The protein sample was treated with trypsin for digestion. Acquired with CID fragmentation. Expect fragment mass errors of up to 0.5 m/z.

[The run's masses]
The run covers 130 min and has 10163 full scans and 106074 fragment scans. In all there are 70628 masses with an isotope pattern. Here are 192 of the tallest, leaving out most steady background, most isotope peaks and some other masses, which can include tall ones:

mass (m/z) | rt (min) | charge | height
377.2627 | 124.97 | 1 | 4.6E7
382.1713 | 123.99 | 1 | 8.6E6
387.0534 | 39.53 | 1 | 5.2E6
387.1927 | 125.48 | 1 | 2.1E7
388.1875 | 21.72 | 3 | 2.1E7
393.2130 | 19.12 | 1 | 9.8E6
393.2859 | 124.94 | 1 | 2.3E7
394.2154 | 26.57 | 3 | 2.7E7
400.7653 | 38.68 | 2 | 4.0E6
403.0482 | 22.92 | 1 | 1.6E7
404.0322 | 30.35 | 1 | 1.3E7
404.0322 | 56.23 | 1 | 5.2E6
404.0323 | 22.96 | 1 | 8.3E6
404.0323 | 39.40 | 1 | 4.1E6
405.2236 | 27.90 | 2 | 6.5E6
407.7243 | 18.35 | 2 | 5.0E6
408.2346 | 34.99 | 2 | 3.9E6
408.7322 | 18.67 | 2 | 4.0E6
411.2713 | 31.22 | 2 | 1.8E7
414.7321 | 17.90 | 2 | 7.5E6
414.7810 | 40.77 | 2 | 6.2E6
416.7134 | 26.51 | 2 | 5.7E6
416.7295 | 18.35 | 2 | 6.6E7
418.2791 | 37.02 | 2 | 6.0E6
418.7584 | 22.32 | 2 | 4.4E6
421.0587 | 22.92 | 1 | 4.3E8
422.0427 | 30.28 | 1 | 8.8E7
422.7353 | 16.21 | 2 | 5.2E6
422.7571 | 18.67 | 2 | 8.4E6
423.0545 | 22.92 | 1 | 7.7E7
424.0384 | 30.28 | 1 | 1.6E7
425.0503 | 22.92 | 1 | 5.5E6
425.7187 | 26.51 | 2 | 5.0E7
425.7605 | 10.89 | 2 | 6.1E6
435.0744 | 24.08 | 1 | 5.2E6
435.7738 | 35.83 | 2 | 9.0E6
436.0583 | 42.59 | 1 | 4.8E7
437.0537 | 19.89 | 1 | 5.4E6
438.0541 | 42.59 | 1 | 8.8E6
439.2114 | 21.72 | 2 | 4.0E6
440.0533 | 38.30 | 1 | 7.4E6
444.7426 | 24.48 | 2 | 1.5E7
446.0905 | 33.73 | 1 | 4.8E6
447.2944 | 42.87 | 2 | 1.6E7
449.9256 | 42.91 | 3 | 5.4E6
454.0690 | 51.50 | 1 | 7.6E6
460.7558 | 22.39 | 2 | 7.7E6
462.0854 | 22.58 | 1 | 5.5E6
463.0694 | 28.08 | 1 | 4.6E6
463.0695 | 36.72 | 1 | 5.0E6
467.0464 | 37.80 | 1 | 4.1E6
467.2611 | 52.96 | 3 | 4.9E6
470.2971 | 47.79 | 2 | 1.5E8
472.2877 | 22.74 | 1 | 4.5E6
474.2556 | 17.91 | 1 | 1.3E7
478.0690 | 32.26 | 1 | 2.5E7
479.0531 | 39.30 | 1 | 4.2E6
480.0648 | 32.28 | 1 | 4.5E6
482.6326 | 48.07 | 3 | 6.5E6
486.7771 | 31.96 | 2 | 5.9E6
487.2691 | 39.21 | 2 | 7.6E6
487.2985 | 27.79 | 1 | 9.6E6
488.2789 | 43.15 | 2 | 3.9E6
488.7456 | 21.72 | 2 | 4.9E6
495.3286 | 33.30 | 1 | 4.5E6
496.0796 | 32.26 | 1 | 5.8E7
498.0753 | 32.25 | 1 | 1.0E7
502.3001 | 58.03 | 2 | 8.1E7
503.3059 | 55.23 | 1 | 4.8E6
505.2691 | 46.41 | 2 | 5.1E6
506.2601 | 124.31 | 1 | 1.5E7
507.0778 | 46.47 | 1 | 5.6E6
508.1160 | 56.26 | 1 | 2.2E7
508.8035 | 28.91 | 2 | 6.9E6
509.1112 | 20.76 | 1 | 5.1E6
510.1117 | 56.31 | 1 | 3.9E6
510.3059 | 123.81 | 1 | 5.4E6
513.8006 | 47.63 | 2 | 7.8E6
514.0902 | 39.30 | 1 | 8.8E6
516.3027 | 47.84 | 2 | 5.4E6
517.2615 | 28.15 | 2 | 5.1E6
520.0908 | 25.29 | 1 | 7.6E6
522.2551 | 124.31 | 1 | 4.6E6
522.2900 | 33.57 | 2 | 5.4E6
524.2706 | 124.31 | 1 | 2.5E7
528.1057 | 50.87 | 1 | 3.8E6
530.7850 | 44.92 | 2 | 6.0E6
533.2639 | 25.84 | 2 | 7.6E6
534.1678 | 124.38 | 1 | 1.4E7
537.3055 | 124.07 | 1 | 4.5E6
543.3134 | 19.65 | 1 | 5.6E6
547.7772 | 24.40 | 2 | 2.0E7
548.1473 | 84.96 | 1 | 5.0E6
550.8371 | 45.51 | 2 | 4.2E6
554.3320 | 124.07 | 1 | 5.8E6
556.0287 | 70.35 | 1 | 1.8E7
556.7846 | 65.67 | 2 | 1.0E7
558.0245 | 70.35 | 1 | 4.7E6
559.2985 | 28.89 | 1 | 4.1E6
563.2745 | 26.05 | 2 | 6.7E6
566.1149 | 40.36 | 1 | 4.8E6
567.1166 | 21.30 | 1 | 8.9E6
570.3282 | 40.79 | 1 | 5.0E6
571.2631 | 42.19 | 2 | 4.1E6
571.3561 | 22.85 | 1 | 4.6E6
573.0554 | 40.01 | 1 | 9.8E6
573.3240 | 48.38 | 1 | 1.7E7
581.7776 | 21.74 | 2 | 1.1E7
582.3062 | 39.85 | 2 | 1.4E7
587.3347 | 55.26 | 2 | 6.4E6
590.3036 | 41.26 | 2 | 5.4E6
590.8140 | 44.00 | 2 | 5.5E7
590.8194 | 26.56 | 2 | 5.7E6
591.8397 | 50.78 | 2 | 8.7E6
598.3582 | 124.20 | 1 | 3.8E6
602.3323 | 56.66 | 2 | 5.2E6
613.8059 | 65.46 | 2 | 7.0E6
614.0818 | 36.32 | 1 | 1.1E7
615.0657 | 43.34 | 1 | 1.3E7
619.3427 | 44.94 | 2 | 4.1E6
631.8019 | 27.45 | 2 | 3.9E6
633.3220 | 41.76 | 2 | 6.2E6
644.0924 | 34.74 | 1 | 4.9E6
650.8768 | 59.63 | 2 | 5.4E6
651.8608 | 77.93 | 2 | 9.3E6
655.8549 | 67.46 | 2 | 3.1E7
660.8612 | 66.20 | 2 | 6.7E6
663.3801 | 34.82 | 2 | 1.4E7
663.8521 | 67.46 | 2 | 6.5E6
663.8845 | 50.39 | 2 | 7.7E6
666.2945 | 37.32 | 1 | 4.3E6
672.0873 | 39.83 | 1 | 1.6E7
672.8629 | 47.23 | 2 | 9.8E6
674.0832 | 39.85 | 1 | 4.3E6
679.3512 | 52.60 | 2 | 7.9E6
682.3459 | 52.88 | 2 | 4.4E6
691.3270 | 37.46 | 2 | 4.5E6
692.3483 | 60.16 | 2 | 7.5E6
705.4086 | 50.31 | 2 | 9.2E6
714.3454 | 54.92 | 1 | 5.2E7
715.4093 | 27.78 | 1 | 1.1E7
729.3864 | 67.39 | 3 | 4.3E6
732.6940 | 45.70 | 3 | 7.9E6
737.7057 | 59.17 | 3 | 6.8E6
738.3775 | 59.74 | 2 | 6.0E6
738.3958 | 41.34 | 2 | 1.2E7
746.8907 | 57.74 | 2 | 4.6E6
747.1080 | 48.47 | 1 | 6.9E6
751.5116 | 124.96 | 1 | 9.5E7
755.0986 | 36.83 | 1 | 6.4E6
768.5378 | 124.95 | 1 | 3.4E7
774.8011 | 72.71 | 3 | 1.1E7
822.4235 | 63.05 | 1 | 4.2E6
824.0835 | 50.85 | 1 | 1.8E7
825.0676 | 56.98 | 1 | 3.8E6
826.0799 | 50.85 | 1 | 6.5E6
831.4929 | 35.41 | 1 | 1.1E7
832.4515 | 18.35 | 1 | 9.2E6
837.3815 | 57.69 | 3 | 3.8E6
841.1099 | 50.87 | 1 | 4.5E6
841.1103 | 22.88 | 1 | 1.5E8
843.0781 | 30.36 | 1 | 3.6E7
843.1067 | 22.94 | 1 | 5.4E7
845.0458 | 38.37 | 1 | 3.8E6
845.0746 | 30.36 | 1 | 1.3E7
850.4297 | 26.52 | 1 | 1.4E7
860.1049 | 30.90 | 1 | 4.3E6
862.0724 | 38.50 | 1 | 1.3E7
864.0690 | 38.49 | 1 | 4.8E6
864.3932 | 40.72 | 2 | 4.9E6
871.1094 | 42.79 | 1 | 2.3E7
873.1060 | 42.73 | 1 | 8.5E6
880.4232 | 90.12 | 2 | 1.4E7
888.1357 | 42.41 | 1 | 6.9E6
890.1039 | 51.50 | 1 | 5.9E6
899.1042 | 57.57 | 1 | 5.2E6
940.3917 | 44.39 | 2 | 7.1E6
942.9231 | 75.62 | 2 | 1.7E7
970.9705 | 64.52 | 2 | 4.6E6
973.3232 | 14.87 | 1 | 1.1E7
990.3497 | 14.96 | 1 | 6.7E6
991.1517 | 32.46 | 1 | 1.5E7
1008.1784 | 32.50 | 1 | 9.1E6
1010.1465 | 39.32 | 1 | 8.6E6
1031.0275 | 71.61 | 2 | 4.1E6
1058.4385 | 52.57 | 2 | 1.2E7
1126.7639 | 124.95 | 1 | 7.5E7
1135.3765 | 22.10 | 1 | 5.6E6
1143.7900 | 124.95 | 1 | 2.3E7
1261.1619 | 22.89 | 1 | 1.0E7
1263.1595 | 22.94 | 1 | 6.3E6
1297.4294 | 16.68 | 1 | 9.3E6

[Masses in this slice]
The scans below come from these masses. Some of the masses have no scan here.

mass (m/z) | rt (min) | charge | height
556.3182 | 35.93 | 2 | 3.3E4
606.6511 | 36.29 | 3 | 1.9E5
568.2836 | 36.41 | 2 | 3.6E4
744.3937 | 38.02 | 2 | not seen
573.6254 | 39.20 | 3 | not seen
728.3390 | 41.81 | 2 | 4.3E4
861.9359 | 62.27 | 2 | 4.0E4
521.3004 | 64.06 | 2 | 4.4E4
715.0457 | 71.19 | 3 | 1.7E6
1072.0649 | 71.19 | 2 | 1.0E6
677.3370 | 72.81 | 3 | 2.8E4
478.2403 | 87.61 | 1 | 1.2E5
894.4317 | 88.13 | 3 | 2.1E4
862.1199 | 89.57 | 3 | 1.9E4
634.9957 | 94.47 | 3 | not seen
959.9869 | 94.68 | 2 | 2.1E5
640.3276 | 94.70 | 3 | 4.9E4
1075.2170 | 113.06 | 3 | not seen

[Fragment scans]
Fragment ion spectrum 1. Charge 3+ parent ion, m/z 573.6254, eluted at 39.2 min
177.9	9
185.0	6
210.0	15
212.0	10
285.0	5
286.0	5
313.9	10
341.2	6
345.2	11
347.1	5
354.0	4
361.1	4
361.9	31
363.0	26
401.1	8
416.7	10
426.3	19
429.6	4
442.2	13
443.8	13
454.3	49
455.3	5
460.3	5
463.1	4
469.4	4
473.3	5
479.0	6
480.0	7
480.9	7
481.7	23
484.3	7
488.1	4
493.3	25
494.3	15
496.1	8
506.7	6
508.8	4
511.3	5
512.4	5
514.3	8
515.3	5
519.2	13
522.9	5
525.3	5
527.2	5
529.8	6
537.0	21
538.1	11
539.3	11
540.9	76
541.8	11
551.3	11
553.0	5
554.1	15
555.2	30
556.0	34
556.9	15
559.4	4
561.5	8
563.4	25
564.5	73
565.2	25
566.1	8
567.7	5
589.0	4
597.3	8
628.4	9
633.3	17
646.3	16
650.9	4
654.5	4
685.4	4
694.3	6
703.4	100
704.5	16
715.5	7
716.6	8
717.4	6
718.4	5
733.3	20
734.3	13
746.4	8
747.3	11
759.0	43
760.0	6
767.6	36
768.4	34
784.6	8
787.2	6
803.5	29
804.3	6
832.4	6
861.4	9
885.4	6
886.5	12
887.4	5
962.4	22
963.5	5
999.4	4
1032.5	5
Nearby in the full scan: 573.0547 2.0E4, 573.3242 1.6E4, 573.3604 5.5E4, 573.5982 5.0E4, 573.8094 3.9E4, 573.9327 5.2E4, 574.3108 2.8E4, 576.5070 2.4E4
Proposed peptide: TGEEKEIVVSADDGIR isolated at M+1
Chance of being right: 90%
Labelled peaks: 345.2 y3, 416.7 y8^2, 442.2 y4-H2O, 443.8 b8^2, 460.3 y4, 493.3 b9^2, 522.9 y10^2, 537.0 b10^2, 563.4 b11-H2O^2, 628.4 y6-H2O, 646.3 y6, 733.3 y7, 734.3 y7+i, 832.4 y8, 886.5 b8, 887.4 b8+i

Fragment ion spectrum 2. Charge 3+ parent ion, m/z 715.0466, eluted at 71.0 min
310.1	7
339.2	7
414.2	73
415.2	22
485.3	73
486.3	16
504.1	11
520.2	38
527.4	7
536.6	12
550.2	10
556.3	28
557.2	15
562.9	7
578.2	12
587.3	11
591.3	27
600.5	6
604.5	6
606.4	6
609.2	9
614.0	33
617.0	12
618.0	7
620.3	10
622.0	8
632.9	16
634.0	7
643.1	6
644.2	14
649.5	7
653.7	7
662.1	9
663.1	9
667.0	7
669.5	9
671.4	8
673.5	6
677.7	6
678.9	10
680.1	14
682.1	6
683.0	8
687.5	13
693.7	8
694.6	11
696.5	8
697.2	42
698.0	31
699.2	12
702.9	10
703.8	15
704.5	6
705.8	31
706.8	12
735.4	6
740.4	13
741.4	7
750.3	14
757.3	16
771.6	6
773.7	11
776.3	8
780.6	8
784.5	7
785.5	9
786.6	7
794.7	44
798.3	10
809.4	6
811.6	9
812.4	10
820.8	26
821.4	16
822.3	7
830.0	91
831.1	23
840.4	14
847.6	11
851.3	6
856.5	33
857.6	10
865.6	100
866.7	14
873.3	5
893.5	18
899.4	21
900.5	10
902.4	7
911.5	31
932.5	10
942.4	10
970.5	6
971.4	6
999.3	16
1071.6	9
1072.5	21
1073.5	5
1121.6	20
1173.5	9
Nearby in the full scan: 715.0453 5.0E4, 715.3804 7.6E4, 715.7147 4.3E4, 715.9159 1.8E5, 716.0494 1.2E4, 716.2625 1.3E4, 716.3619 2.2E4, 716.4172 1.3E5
Proposed peptide: ANSASNVITTITADDLAAPGLK
Chance of being right: 99%
Labelled peaks: 414.2 y4, 415.2 y4+i, 485.3 y5, 486.3 y5+i, 536.6 b11^2 or y11^2, 556.3 y6, 578.2 b12-H2O^2, 587.3 b12^2, 614.0 b13-H2O^2, 644.2 b7, 669.5 y7, 750.3 y15^2, 757.3 b8, 784.5 y8, 785.5 b16-H2O^2, 794.7 b16^2, 830.0 b17^2, 840.4 b9-H2O, 856.5 b18-H2O^2, 865.6 b18^2, 899.4 y9, 942.4 b10-NH3 or b20^2, 970.5 y10, 1071.6 y11, 1072.5 b11, 1073.5 b11+i, 1173.5 b12

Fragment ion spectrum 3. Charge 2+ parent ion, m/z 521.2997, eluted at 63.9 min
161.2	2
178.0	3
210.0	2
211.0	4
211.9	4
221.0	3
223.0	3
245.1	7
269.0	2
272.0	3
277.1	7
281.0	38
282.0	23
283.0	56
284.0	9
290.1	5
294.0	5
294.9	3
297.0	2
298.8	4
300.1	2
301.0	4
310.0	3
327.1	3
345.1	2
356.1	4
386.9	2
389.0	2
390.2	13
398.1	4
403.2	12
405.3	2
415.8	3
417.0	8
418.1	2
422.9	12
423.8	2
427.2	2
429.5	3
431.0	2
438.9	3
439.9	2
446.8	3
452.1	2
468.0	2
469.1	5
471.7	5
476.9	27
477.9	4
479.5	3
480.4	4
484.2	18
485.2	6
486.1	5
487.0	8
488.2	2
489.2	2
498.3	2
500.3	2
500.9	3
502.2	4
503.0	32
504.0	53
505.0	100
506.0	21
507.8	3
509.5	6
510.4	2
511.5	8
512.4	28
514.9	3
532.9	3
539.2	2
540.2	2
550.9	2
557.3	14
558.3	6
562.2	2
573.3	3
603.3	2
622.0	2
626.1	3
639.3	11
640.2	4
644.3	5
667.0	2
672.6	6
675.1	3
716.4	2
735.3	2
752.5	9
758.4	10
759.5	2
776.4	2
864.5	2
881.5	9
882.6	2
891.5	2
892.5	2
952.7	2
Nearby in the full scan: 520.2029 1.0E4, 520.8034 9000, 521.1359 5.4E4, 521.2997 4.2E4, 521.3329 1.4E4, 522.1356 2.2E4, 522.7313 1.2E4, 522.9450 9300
Proposed peptide: ALVNAGLIEAA
Chance of being right: 85%
Close rivals: another sequence or form [15%]
Labelled peaks: 272.0 y3-H2O, 290.1 y3, 398.1 b4, 403.2 y4, 512.4 precursor-H2O^2, 573.3 y6, 639.3 b7, 640.2 b7+i, 644.3 y7, 752.5 b8, 758.4 y8, 759.5 y8+i, 881.5 b9, 882.6 b9+i

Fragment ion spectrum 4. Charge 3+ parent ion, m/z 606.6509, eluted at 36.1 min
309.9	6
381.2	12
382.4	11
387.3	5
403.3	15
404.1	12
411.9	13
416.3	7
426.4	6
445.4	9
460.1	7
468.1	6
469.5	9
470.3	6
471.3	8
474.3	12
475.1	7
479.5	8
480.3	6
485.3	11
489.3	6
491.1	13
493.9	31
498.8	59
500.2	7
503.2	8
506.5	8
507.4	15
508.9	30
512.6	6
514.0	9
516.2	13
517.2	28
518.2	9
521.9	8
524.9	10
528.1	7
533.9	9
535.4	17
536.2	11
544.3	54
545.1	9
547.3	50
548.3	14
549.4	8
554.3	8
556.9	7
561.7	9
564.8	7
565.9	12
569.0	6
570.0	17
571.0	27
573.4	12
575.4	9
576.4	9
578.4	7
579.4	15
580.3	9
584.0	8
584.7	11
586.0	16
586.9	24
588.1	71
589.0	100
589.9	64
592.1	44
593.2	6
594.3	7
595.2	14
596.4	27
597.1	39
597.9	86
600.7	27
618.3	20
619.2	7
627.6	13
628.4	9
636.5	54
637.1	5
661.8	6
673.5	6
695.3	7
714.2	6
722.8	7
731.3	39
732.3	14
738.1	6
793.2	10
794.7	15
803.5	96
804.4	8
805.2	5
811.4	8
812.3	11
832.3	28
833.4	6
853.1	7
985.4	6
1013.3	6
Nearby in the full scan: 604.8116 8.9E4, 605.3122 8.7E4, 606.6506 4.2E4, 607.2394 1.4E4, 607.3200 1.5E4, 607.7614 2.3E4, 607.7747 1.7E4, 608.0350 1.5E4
Proposed peptide: LVDRPQNYTLAPESSK
Chance of being right: 99%
Labelled peaks: 493.9 b8^2, 544.3 b9^2, 547.3 y5, 548.3 y5+i, 618.3 y6, 636.5 b11^2, 731.3 y7, 732.3 y7+i, 793.2 b14^2, 803.5 y14^2, 832.3 y8, 833.4 y8+i, 853.1 y15^2

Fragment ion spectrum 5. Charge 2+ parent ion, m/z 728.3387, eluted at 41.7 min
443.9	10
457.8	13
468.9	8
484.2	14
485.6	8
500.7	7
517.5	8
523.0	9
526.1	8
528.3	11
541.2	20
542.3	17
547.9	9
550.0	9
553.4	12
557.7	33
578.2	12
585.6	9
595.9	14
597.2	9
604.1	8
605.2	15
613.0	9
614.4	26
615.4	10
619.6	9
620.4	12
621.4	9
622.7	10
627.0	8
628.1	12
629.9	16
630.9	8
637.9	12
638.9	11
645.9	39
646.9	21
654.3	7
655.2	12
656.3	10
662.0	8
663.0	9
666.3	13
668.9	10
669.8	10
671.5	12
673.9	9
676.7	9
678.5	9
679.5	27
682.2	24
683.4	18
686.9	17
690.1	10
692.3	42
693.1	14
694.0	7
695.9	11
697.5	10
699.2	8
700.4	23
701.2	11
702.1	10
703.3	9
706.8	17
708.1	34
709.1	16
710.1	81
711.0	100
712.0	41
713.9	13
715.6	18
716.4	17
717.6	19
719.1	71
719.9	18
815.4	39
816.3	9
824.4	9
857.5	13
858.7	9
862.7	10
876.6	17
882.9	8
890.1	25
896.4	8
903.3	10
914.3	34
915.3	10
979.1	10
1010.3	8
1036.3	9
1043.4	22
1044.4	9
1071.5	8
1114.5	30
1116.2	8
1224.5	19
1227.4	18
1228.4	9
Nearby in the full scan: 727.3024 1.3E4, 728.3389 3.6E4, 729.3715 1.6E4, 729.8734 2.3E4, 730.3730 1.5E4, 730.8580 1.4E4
Proposed peptide: DIIAEVDTDHDGR
Chance of being right: 99%
Labelled peaks: 484.2 y4, 542.3 b5, 557.7 y10^2, 700.4 y6, 701.2 y6+i, 719.1 precursor-H2O^2, 815.4 y7, 816.3 y7+i, 896.4 y8-H2O, 914.3 y8, 915.3 y8+i, 1043.4 y9, 1044.4 y9+i, 1114.5 y10, 1224.5 b11

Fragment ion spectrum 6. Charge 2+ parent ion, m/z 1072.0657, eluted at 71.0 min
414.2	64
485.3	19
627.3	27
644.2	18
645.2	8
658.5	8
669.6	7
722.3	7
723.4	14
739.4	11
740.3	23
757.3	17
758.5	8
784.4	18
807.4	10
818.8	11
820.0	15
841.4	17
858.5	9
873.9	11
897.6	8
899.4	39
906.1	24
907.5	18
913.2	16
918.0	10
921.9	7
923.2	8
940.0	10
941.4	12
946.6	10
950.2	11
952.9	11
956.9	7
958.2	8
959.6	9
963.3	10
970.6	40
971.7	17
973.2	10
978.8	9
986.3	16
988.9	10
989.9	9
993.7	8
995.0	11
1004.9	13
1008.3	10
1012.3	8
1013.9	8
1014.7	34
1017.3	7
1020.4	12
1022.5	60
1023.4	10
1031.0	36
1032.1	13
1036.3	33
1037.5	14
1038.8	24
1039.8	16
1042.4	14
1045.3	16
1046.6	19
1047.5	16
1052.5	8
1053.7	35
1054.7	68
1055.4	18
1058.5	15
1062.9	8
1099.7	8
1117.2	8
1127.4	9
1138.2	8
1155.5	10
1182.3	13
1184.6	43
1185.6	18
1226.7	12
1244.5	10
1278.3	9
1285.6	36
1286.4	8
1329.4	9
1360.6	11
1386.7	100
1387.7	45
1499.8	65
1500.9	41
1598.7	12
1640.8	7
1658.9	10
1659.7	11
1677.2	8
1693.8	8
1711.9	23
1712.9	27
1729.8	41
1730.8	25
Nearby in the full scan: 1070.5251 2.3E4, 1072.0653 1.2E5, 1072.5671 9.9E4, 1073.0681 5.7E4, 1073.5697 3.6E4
Same neutral mass as scan 2, at another charge and at about the same time. The peaks in common include scan 2's b7, b8, y4, y5, y7, y8, y9 and y10.
Proposed peptide: ANSASNVITTITADDLAAPGLK
Chance of being right: 99%
Labelled peaks: 414.2 y4, 485.3 y5, 644.2 b7, 645.2 b7+i, 669.6 y7, 739.4 b8-H2O, 740.3 b8-NH3, 757.3 b8, 758.5 b8+i, 784.4 y8, 841.4 b9-NH3, 858.5 b9, 899.4 y9, 941.4 b10-H2O, 959.6 b10, 970.6 y10, 971.7 y10+i, 1184.6 y12, 1185.6 y12+i, 1226.7 b13-H2O, 1244.5 b13, 1285.6 y13, 1286.4 y13+i, 1386.7 y14, 1387.7 y14+i, 1499.8 y15, 1500.9 y15+i, 1640.8 b17-H2O, 1658.9 b17, 1712.9 y17, 1729.8 b18, 1730.8 b18+i

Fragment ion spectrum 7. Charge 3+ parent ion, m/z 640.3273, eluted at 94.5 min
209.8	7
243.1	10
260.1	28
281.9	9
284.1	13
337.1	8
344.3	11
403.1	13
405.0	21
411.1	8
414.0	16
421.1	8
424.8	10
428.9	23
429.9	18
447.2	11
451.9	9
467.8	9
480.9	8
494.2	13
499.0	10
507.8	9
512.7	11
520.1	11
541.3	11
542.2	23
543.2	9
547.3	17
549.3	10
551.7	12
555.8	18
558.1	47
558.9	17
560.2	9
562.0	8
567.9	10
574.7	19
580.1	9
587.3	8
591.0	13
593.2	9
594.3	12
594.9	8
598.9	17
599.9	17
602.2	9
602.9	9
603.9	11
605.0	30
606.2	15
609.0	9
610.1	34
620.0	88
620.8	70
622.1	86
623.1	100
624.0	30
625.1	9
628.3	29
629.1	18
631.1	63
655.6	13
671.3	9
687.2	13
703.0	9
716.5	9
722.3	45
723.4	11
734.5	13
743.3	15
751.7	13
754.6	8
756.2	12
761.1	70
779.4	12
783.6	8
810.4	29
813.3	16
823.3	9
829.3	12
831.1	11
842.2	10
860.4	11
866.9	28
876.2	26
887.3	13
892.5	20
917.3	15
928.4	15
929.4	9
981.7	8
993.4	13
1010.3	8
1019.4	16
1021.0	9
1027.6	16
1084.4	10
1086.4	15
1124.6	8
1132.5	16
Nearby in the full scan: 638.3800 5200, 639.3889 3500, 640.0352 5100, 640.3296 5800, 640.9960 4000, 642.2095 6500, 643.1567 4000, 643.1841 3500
Proposed peptide: GELVSDDLVVGIIDEAM[+15.9949]K
Chance of being right: 90%
Labelled peaks: 494.2 y4, 716.5 b7, 722.3 y6, 723.4 y6+i, 761.1 y14^2, 810.4 y15^2, 829.3 b8, 866.9 y16^2, 892.5 y8, 928.4 b9, 929.4 b9+i, 1027.6 b10, 1084.4 b11

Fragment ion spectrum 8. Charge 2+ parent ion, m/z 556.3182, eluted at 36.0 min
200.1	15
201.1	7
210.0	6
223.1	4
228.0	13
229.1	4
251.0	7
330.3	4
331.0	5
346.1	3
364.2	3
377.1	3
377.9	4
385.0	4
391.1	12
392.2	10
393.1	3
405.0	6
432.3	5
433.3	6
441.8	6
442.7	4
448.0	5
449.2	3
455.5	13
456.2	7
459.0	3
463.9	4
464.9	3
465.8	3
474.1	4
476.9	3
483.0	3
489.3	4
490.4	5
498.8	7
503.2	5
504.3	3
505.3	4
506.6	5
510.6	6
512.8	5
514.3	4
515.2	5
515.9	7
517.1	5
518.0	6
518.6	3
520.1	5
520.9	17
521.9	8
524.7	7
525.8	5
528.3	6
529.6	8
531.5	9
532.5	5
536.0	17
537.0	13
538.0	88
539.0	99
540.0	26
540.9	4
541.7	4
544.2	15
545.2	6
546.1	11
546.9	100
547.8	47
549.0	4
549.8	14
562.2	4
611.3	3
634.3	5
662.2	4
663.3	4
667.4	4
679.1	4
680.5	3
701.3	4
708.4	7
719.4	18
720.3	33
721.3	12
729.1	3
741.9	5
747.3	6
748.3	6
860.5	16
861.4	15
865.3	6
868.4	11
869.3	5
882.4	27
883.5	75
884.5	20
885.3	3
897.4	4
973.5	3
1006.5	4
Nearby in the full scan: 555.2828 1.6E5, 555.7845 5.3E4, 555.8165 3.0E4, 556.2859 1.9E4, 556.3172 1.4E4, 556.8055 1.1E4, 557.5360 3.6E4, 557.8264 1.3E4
Proposed peptide: HILLSDGSLR isolated at M+1
Chance of being right: 70%
Close rivals: another sequence or form [30%]
Labelled peaks: 223.1 a2, 251.0 b2, 364.2 b3, 432.3 y4, 546.9 precursor-H2O^2, 634.3 y6, 747.3 y7, 860.5 y8, 973.5 y9

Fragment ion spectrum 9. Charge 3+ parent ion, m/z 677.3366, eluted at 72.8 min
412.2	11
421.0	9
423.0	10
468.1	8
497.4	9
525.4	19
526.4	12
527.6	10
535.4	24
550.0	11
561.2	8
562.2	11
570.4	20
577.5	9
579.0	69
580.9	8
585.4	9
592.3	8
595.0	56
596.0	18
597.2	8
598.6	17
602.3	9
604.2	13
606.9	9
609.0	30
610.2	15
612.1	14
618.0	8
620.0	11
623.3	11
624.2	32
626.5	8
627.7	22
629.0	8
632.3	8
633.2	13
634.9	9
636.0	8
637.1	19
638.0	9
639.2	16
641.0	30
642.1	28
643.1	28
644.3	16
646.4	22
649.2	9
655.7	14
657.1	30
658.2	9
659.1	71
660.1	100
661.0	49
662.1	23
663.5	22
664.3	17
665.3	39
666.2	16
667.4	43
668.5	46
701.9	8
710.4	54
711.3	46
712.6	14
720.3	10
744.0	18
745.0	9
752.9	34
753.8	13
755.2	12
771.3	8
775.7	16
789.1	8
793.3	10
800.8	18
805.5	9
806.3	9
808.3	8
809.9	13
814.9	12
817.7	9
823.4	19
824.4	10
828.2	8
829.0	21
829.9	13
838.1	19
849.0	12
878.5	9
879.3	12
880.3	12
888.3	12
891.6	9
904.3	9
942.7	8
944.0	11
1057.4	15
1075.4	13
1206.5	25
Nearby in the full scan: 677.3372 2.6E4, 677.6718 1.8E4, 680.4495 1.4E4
Proposed peptide: AALVGLYQDGSMLTFEGEK isolated at M+1
Chance of being right: 99%
Labelled peaks: 412.2 b5, 525.4 b6, 550.0 y10^2, 595.0 b12-H2O^2, 609.0 y5, 610.2 y5+i, 660.1 b13^2, 701.9 b14-H2O^2, 710.4 y6, 752.9 y13^2, 823.4 y7, 824.4 y7+i, 838.1 y15^2, 849.0 b16^2, 944.0 y17^2, 1075.4 b11, 1206.5 b12

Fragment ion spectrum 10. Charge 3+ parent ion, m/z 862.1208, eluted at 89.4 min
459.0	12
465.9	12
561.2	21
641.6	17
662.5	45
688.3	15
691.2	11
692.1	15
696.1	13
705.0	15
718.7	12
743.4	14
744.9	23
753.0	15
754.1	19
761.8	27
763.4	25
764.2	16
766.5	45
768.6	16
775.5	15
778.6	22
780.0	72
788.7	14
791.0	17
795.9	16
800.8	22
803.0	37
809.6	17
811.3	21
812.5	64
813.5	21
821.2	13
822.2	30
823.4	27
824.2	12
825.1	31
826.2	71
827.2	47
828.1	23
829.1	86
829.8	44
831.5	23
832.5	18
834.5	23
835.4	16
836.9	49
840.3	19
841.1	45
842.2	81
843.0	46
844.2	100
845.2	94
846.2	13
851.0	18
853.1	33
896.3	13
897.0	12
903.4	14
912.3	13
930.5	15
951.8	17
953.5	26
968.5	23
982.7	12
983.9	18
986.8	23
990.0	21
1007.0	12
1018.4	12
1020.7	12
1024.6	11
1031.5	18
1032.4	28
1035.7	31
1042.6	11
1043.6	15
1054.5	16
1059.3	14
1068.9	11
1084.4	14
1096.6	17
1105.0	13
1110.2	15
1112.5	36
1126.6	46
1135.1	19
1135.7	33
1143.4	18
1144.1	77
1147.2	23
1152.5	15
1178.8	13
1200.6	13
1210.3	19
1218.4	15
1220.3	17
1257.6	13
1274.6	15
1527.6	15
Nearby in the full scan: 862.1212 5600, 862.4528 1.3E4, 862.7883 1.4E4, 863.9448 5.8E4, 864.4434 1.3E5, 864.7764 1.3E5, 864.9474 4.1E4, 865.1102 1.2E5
Proposed peptide: NAITVLQDLGALTQNEQLTDLGEK
Chance of being right: 90%
Labelled peaks: 561.2 y5, 662.5 y6, 688.3 y12^2, 744.9 y13^2, 775.5 y7, 903.4 y8, 968.5 b9, 1032.4 y9, 1043.6 y19^2, 1096.6 b11, 1126.6 b21^2, 1257.6 y11-NH3, 1274.6 y11

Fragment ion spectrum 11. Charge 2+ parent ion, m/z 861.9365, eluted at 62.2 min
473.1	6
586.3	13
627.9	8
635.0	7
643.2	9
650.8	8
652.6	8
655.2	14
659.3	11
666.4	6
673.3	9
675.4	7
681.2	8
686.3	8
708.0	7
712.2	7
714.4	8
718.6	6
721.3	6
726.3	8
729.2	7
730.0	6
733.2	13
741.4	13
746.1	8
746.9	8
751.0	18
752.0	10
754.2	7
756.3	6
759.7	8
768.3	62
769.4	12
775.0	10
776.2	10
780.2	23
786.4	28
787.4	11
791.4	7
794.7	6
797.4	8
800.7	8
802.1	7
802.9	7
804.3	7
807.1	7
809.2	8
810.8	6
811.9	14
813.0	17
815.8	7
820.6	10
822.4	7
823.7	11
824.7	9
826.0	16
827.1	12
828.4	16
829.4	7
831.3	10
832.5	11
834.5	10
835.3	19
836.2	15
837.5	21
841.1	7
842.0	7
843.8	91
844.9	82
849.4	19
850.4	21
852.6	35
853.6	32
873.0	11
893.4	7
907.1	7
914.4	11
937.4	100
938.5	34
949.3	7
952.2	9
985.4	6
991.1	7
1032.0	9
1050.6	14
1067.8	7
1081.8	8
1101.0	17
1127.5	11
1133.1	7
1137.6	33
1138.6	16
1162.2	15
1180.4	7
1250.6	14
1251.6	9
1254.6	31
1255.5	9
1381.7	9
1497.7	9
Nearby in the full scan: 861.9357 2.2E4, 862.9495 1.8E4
Proposed peptide: DSAAQLSLPSTFATASR
Chance of being right: 90%
Labelled peaks: 473.1 b5, 586.3 b6, 652.6 y6, 655.2 b7-H2O, 673.3 b7, 768.3 b8-H2O, 786.4 b8, 787.4 b8+i, 822.4 y8-H2O, 852.6 precursor-H2O^2, 937.4 y9, 938.5 y9+i, 1050.6 y10, 1137.6 y11, 1138.6 y11+i, 1250.6 y12, 1251.6 y12+i

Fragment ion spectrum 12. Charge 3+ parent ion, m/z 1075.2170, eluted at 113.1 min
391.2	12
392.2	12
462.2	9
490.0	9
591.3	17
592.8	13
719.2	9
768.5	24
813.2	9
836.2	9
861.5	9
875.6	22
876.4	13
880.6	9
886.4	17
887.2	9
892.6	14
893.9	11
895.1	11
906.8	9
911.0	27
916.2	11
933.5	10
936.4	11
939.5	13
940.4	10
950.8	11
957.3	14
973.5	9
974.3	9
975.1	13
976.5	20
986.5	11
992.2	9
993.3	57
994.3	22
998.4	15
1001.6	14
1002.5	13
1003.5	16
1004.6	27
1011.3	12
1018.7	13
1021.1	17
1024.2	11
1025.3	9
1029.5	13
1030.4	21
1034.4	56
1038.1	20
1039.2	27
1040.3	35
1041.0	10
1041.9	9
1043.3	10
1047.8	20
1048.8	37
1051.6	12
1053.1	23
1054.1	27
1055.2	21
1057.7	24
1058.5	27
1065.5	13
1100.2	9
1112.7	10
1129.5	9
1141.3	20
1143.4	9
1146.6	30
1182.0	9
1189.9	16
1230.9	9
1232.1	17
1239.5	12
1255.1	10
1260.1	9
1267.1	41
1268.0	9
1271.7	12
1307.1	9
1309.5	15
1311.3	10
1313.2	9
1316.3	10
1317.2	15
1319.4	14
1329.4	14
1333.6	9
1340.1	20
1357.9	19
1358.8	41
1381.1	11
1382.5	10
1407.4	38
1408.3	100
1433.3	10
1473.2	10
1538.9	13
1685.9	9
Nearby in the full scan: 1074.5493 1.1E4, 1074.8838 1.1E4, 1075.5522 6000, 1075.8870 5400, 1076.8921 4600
Proposed peptide: SLSDLAGGGSALGNEASTFLDIAAQN[+0.9840]AVTVMLK isolated at M+1
Chance of being right: 50%
Close rivals: SLSDLAGGGSALGNEASTFLDIAAQ[+0.9840]NAVTVMLK isolated at M+1 [30%]; another sequence or form [20%]
Labelled peaks for the first candidate: 391.2 y3, 591.3 y5, 986.5 y9-H2O, 1004.6 y9, 1029.5 b12, 1039.2 b22^2, 1146.6 y11, 1189.9 y23^2, 1267.1 b27^2, 1538.9 b32^2

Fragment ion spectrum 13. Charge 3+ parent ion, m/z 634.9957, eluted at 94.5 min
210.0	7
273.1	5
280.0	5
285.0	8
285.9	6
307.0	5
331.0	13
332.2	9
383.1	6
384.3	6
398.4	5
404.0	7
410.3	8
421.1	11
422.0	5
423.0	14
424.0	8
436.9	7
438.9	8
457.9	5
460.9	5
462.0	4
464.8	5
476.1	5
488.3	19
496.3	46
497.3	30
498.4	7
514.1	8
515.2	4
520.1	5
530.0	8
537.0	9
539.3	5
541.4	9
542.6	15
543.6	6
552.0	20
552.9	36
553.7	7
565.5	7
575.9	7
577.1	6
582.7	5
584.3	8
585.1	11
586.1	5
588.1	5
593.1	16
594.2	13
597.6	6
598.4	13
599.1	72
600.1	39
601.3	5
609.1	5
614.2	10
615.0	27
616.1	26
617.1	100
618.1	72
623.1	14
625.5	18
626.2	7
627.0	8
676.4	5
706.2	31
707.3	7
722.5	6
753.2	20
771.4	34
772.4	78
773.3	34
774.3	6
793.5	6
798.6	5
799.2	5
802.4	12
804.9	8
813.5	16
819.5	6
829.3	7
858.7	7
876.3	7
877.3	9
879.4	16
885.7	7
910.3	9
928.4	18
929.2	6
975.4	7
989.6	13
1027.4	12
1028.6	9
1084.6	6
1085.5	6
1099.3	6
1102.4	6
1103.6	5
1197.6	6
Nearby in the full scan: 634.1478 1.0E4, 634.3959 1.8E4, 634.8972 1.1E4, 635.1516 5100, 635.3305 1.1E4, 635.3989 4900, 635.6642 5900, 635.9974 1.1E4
Compared with scan 7, the neutral mass is about 15.99 Da lighter. Recurring here: that scan's b8, b9, b10 and b11. Moved by the same mass, divided by the ion's charge: scan 7's y6 to 706.2, y8 to 876.3, y14^2 to 753.2.
Proposed peptide: GELVSDDLVVGIIDEAMK
Chance of being right: 90%
Labelled peaks: 438.9 y8^2, 488.3 y9^2, 542.6 b11^2, 593.1 y5, 599.1 b12^2, 706.2 y6, 707.3 y6+i, 753.2 y14^2, 802.4 y15^2 or y7-NH3, 813.5 b16^2, 819.5 y7, 829.3 b8, 876.3 y8, 879.4 b17^2, 910.3 b9-H2O, 928.4 b9, 929.2 b9+i, 975.4 y9, 1027.4 b10, 1028.6 b10+i, 1084.6 b11, 1197.6 b12

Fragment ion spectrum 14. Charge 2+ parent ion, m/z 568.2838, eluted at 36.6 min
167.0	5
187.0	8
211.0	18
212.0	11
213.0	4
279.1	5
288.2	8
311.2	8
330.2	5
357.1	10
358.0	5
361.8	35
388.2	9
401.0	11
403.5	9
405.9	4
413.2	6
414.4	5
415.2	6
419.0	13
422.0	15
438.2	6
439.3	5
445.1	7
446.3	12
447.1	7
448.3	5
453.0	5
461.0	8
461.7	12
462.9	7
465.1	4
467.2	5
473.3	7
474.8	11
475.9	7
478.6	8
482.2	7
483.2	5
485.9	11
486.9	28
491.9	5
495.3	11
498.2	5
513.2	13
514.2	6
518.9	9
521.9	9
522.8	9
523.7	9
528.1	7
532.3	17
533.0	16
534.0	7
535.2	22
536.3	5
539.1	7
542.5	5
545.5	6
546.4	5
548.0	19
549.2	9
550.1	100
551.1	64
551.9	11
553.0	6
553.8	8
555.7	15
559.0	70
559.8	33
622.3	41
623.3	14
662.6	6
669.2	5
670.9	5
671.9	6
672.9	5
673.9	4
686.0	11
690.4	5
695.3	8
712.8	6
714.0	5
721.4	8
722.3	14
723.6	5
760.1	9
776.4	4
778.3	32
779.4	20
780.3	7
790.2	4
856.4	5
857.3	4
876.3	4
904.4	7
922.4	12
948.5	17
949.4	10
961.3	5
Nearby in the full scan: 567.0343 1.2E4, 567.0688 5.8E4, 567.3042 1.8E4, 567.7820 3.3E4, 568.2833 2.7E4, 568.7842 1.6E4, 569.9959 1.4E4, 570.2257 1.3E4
Proposed peptide: ADGLGVSSC[+57.0215]IR isolated at M+1
Chance of being right: 99%
Labelled peaks: 187.0 b2, 288.2 y2, 357.1 b4, 446.3 y8^2, 474.8 y9^2, 495.3 b6-H2O, 513.2 b6, 514.2 b6+i, 532.3 y10^2, 535.2 y4, 536.3 y4+i, 559.0 precursor-H2O^2, 622.3 y5, 623.3 y5+i, 669.2 b8-H2O, 721.4 y6, 778.3 y7, 779.4 y7+i, 948.5 y9, 949.4 y9+i

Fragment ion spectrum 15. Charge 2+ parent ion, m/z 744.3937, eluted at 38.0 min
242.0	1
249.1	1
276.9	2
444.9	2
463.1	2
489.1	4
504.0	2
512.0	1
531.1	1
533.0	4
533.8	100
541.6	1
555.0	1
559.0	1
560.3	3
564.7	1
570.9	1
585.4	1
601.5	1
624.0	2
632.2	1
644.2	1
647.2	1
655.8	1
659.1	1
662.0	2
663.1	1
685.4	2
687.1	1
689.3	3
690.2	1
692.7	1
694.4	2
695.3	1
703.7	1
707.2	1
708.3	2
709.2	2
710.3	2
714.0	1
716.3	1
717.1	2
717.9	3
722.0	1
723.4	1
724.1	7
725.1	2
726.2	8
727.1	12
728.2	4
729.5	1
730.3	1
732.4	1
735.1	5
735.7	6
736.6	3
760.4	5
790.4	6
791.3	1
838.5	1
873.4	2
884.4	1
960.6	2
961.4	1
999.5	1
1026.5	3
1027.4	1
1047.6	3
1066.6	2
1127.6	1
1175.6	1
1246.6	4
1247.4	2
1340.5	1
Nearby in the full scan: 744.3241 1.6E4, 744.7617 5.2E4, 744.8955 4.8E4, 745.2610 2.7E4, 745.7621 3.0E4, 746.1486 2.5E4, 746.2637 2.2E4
Proposed peptide: LQAQSSLAEAGAVSR
Chance of being right: 90%
Labelled peaks: 489.1 y5, 560.3 y6, 624.0 y13^2, 689.3 y7, 690.2 y7+i, 710.3 b7-H2O, 760.4 y8, 873.4 y9, 960.6 y10, 961.4 y10+i, 1246.6 y13, 1247.4 y13+i

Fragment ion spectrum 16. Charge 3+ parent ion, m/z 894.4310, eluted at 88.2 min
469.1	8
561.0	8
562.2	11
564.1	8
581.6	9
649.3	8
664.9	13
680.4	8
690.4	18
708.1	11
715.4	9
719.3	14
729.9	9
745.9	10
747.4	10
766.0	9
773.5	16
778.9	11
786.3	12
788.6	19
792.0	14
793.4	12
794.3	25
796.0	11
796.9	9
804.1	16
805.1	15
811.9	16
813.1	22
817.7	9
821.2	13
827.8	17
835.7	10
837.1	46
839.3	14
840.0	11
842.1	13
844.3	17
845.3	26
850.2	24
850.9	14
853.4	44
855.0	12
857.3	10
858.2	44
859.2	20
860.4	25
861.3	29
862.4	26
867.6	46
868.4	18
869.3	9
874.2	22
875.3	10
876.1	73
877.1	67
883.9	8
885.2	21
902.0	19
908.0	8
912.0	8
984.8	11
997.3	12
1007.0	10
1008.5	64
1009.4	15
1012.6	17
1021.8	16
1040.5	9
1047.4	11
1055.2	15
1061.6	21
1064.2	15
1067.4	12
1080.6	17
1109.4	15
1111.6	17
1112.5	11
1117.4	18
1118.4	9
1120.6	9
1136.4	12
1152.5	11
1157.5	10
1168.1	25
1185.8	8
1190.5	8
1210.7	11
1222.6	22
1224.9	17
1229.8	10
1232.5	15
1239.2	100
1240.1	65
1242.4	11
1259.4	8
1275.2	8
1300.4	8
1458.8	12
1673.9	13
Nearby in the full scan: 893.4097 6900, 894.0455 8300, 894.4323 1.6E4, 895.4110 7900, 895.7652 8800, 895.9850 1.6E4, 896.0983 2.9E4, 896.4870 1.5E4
Proposed peptide: FVVTDPENQSLEVDVFDWEQVGK isolated at M+1
Chance of being right: 90%
Labelled peaks: 562.2 b5, 680.4 b12^2, 729.9 b13^2, 837.1 b15^2, 861.3 y7, 1008.5 y8, 1009.4 y8+i, 1012.6 b9-H2O, 1168.1 y20^2, 1222.6 y10, 1239.2 b21^2, 1458.8 b13

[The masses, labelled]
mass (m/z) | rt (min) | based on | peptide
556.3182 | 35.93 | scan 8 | HILLSDGSLR isolated at M+1 (uncertain)
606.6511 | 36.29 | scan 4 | LVDRPQNYTLAPESSK
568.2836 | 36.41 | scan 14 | ADGLGVSSC[+57.0215]IR isolated at M+1
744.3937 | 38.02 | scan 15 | LQAQSSLAEAGAVSR
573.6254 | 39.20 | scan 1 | TGEEKEIVVSADDGIR isolated at M+1
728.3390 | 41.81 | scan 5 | DIIAEVDTDHDGR
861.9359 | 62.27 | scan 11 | DSAAQLSLPSTFATASR
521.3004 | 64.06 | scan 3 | ALVNAGLIEAA
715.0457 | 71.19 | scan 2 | ANSASNVITTITADDLAAPGLK
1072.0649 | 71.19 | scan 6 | ANSASNVITTITADDLAAPGLK
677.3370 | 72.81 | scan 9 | AALVGLYQDGSMLTFEGEK isolated at M+1
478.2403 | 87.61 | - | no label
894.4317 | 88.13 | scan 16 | FVVTDPENQSLEVDVFDWEQVGK isolated at M+1
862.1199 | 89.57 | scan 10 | NAITVLQDLGALTQNEQLTDLGEK
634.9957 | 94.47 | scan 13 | GELVSDDLVVGIIDEAMK
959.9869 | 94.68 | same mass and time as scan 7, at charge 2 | GELVSDDLVVGIIDEAM[+15.9949]K
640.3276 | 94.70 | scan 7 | GELVSDDLVVGIIDEAM[+15.9949]K
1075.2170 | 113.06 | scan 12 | SLSDLAGGGSALGNEASTFLDIAAQN[+0.9840]AVTVMLK isolated at M+1 (uncertain)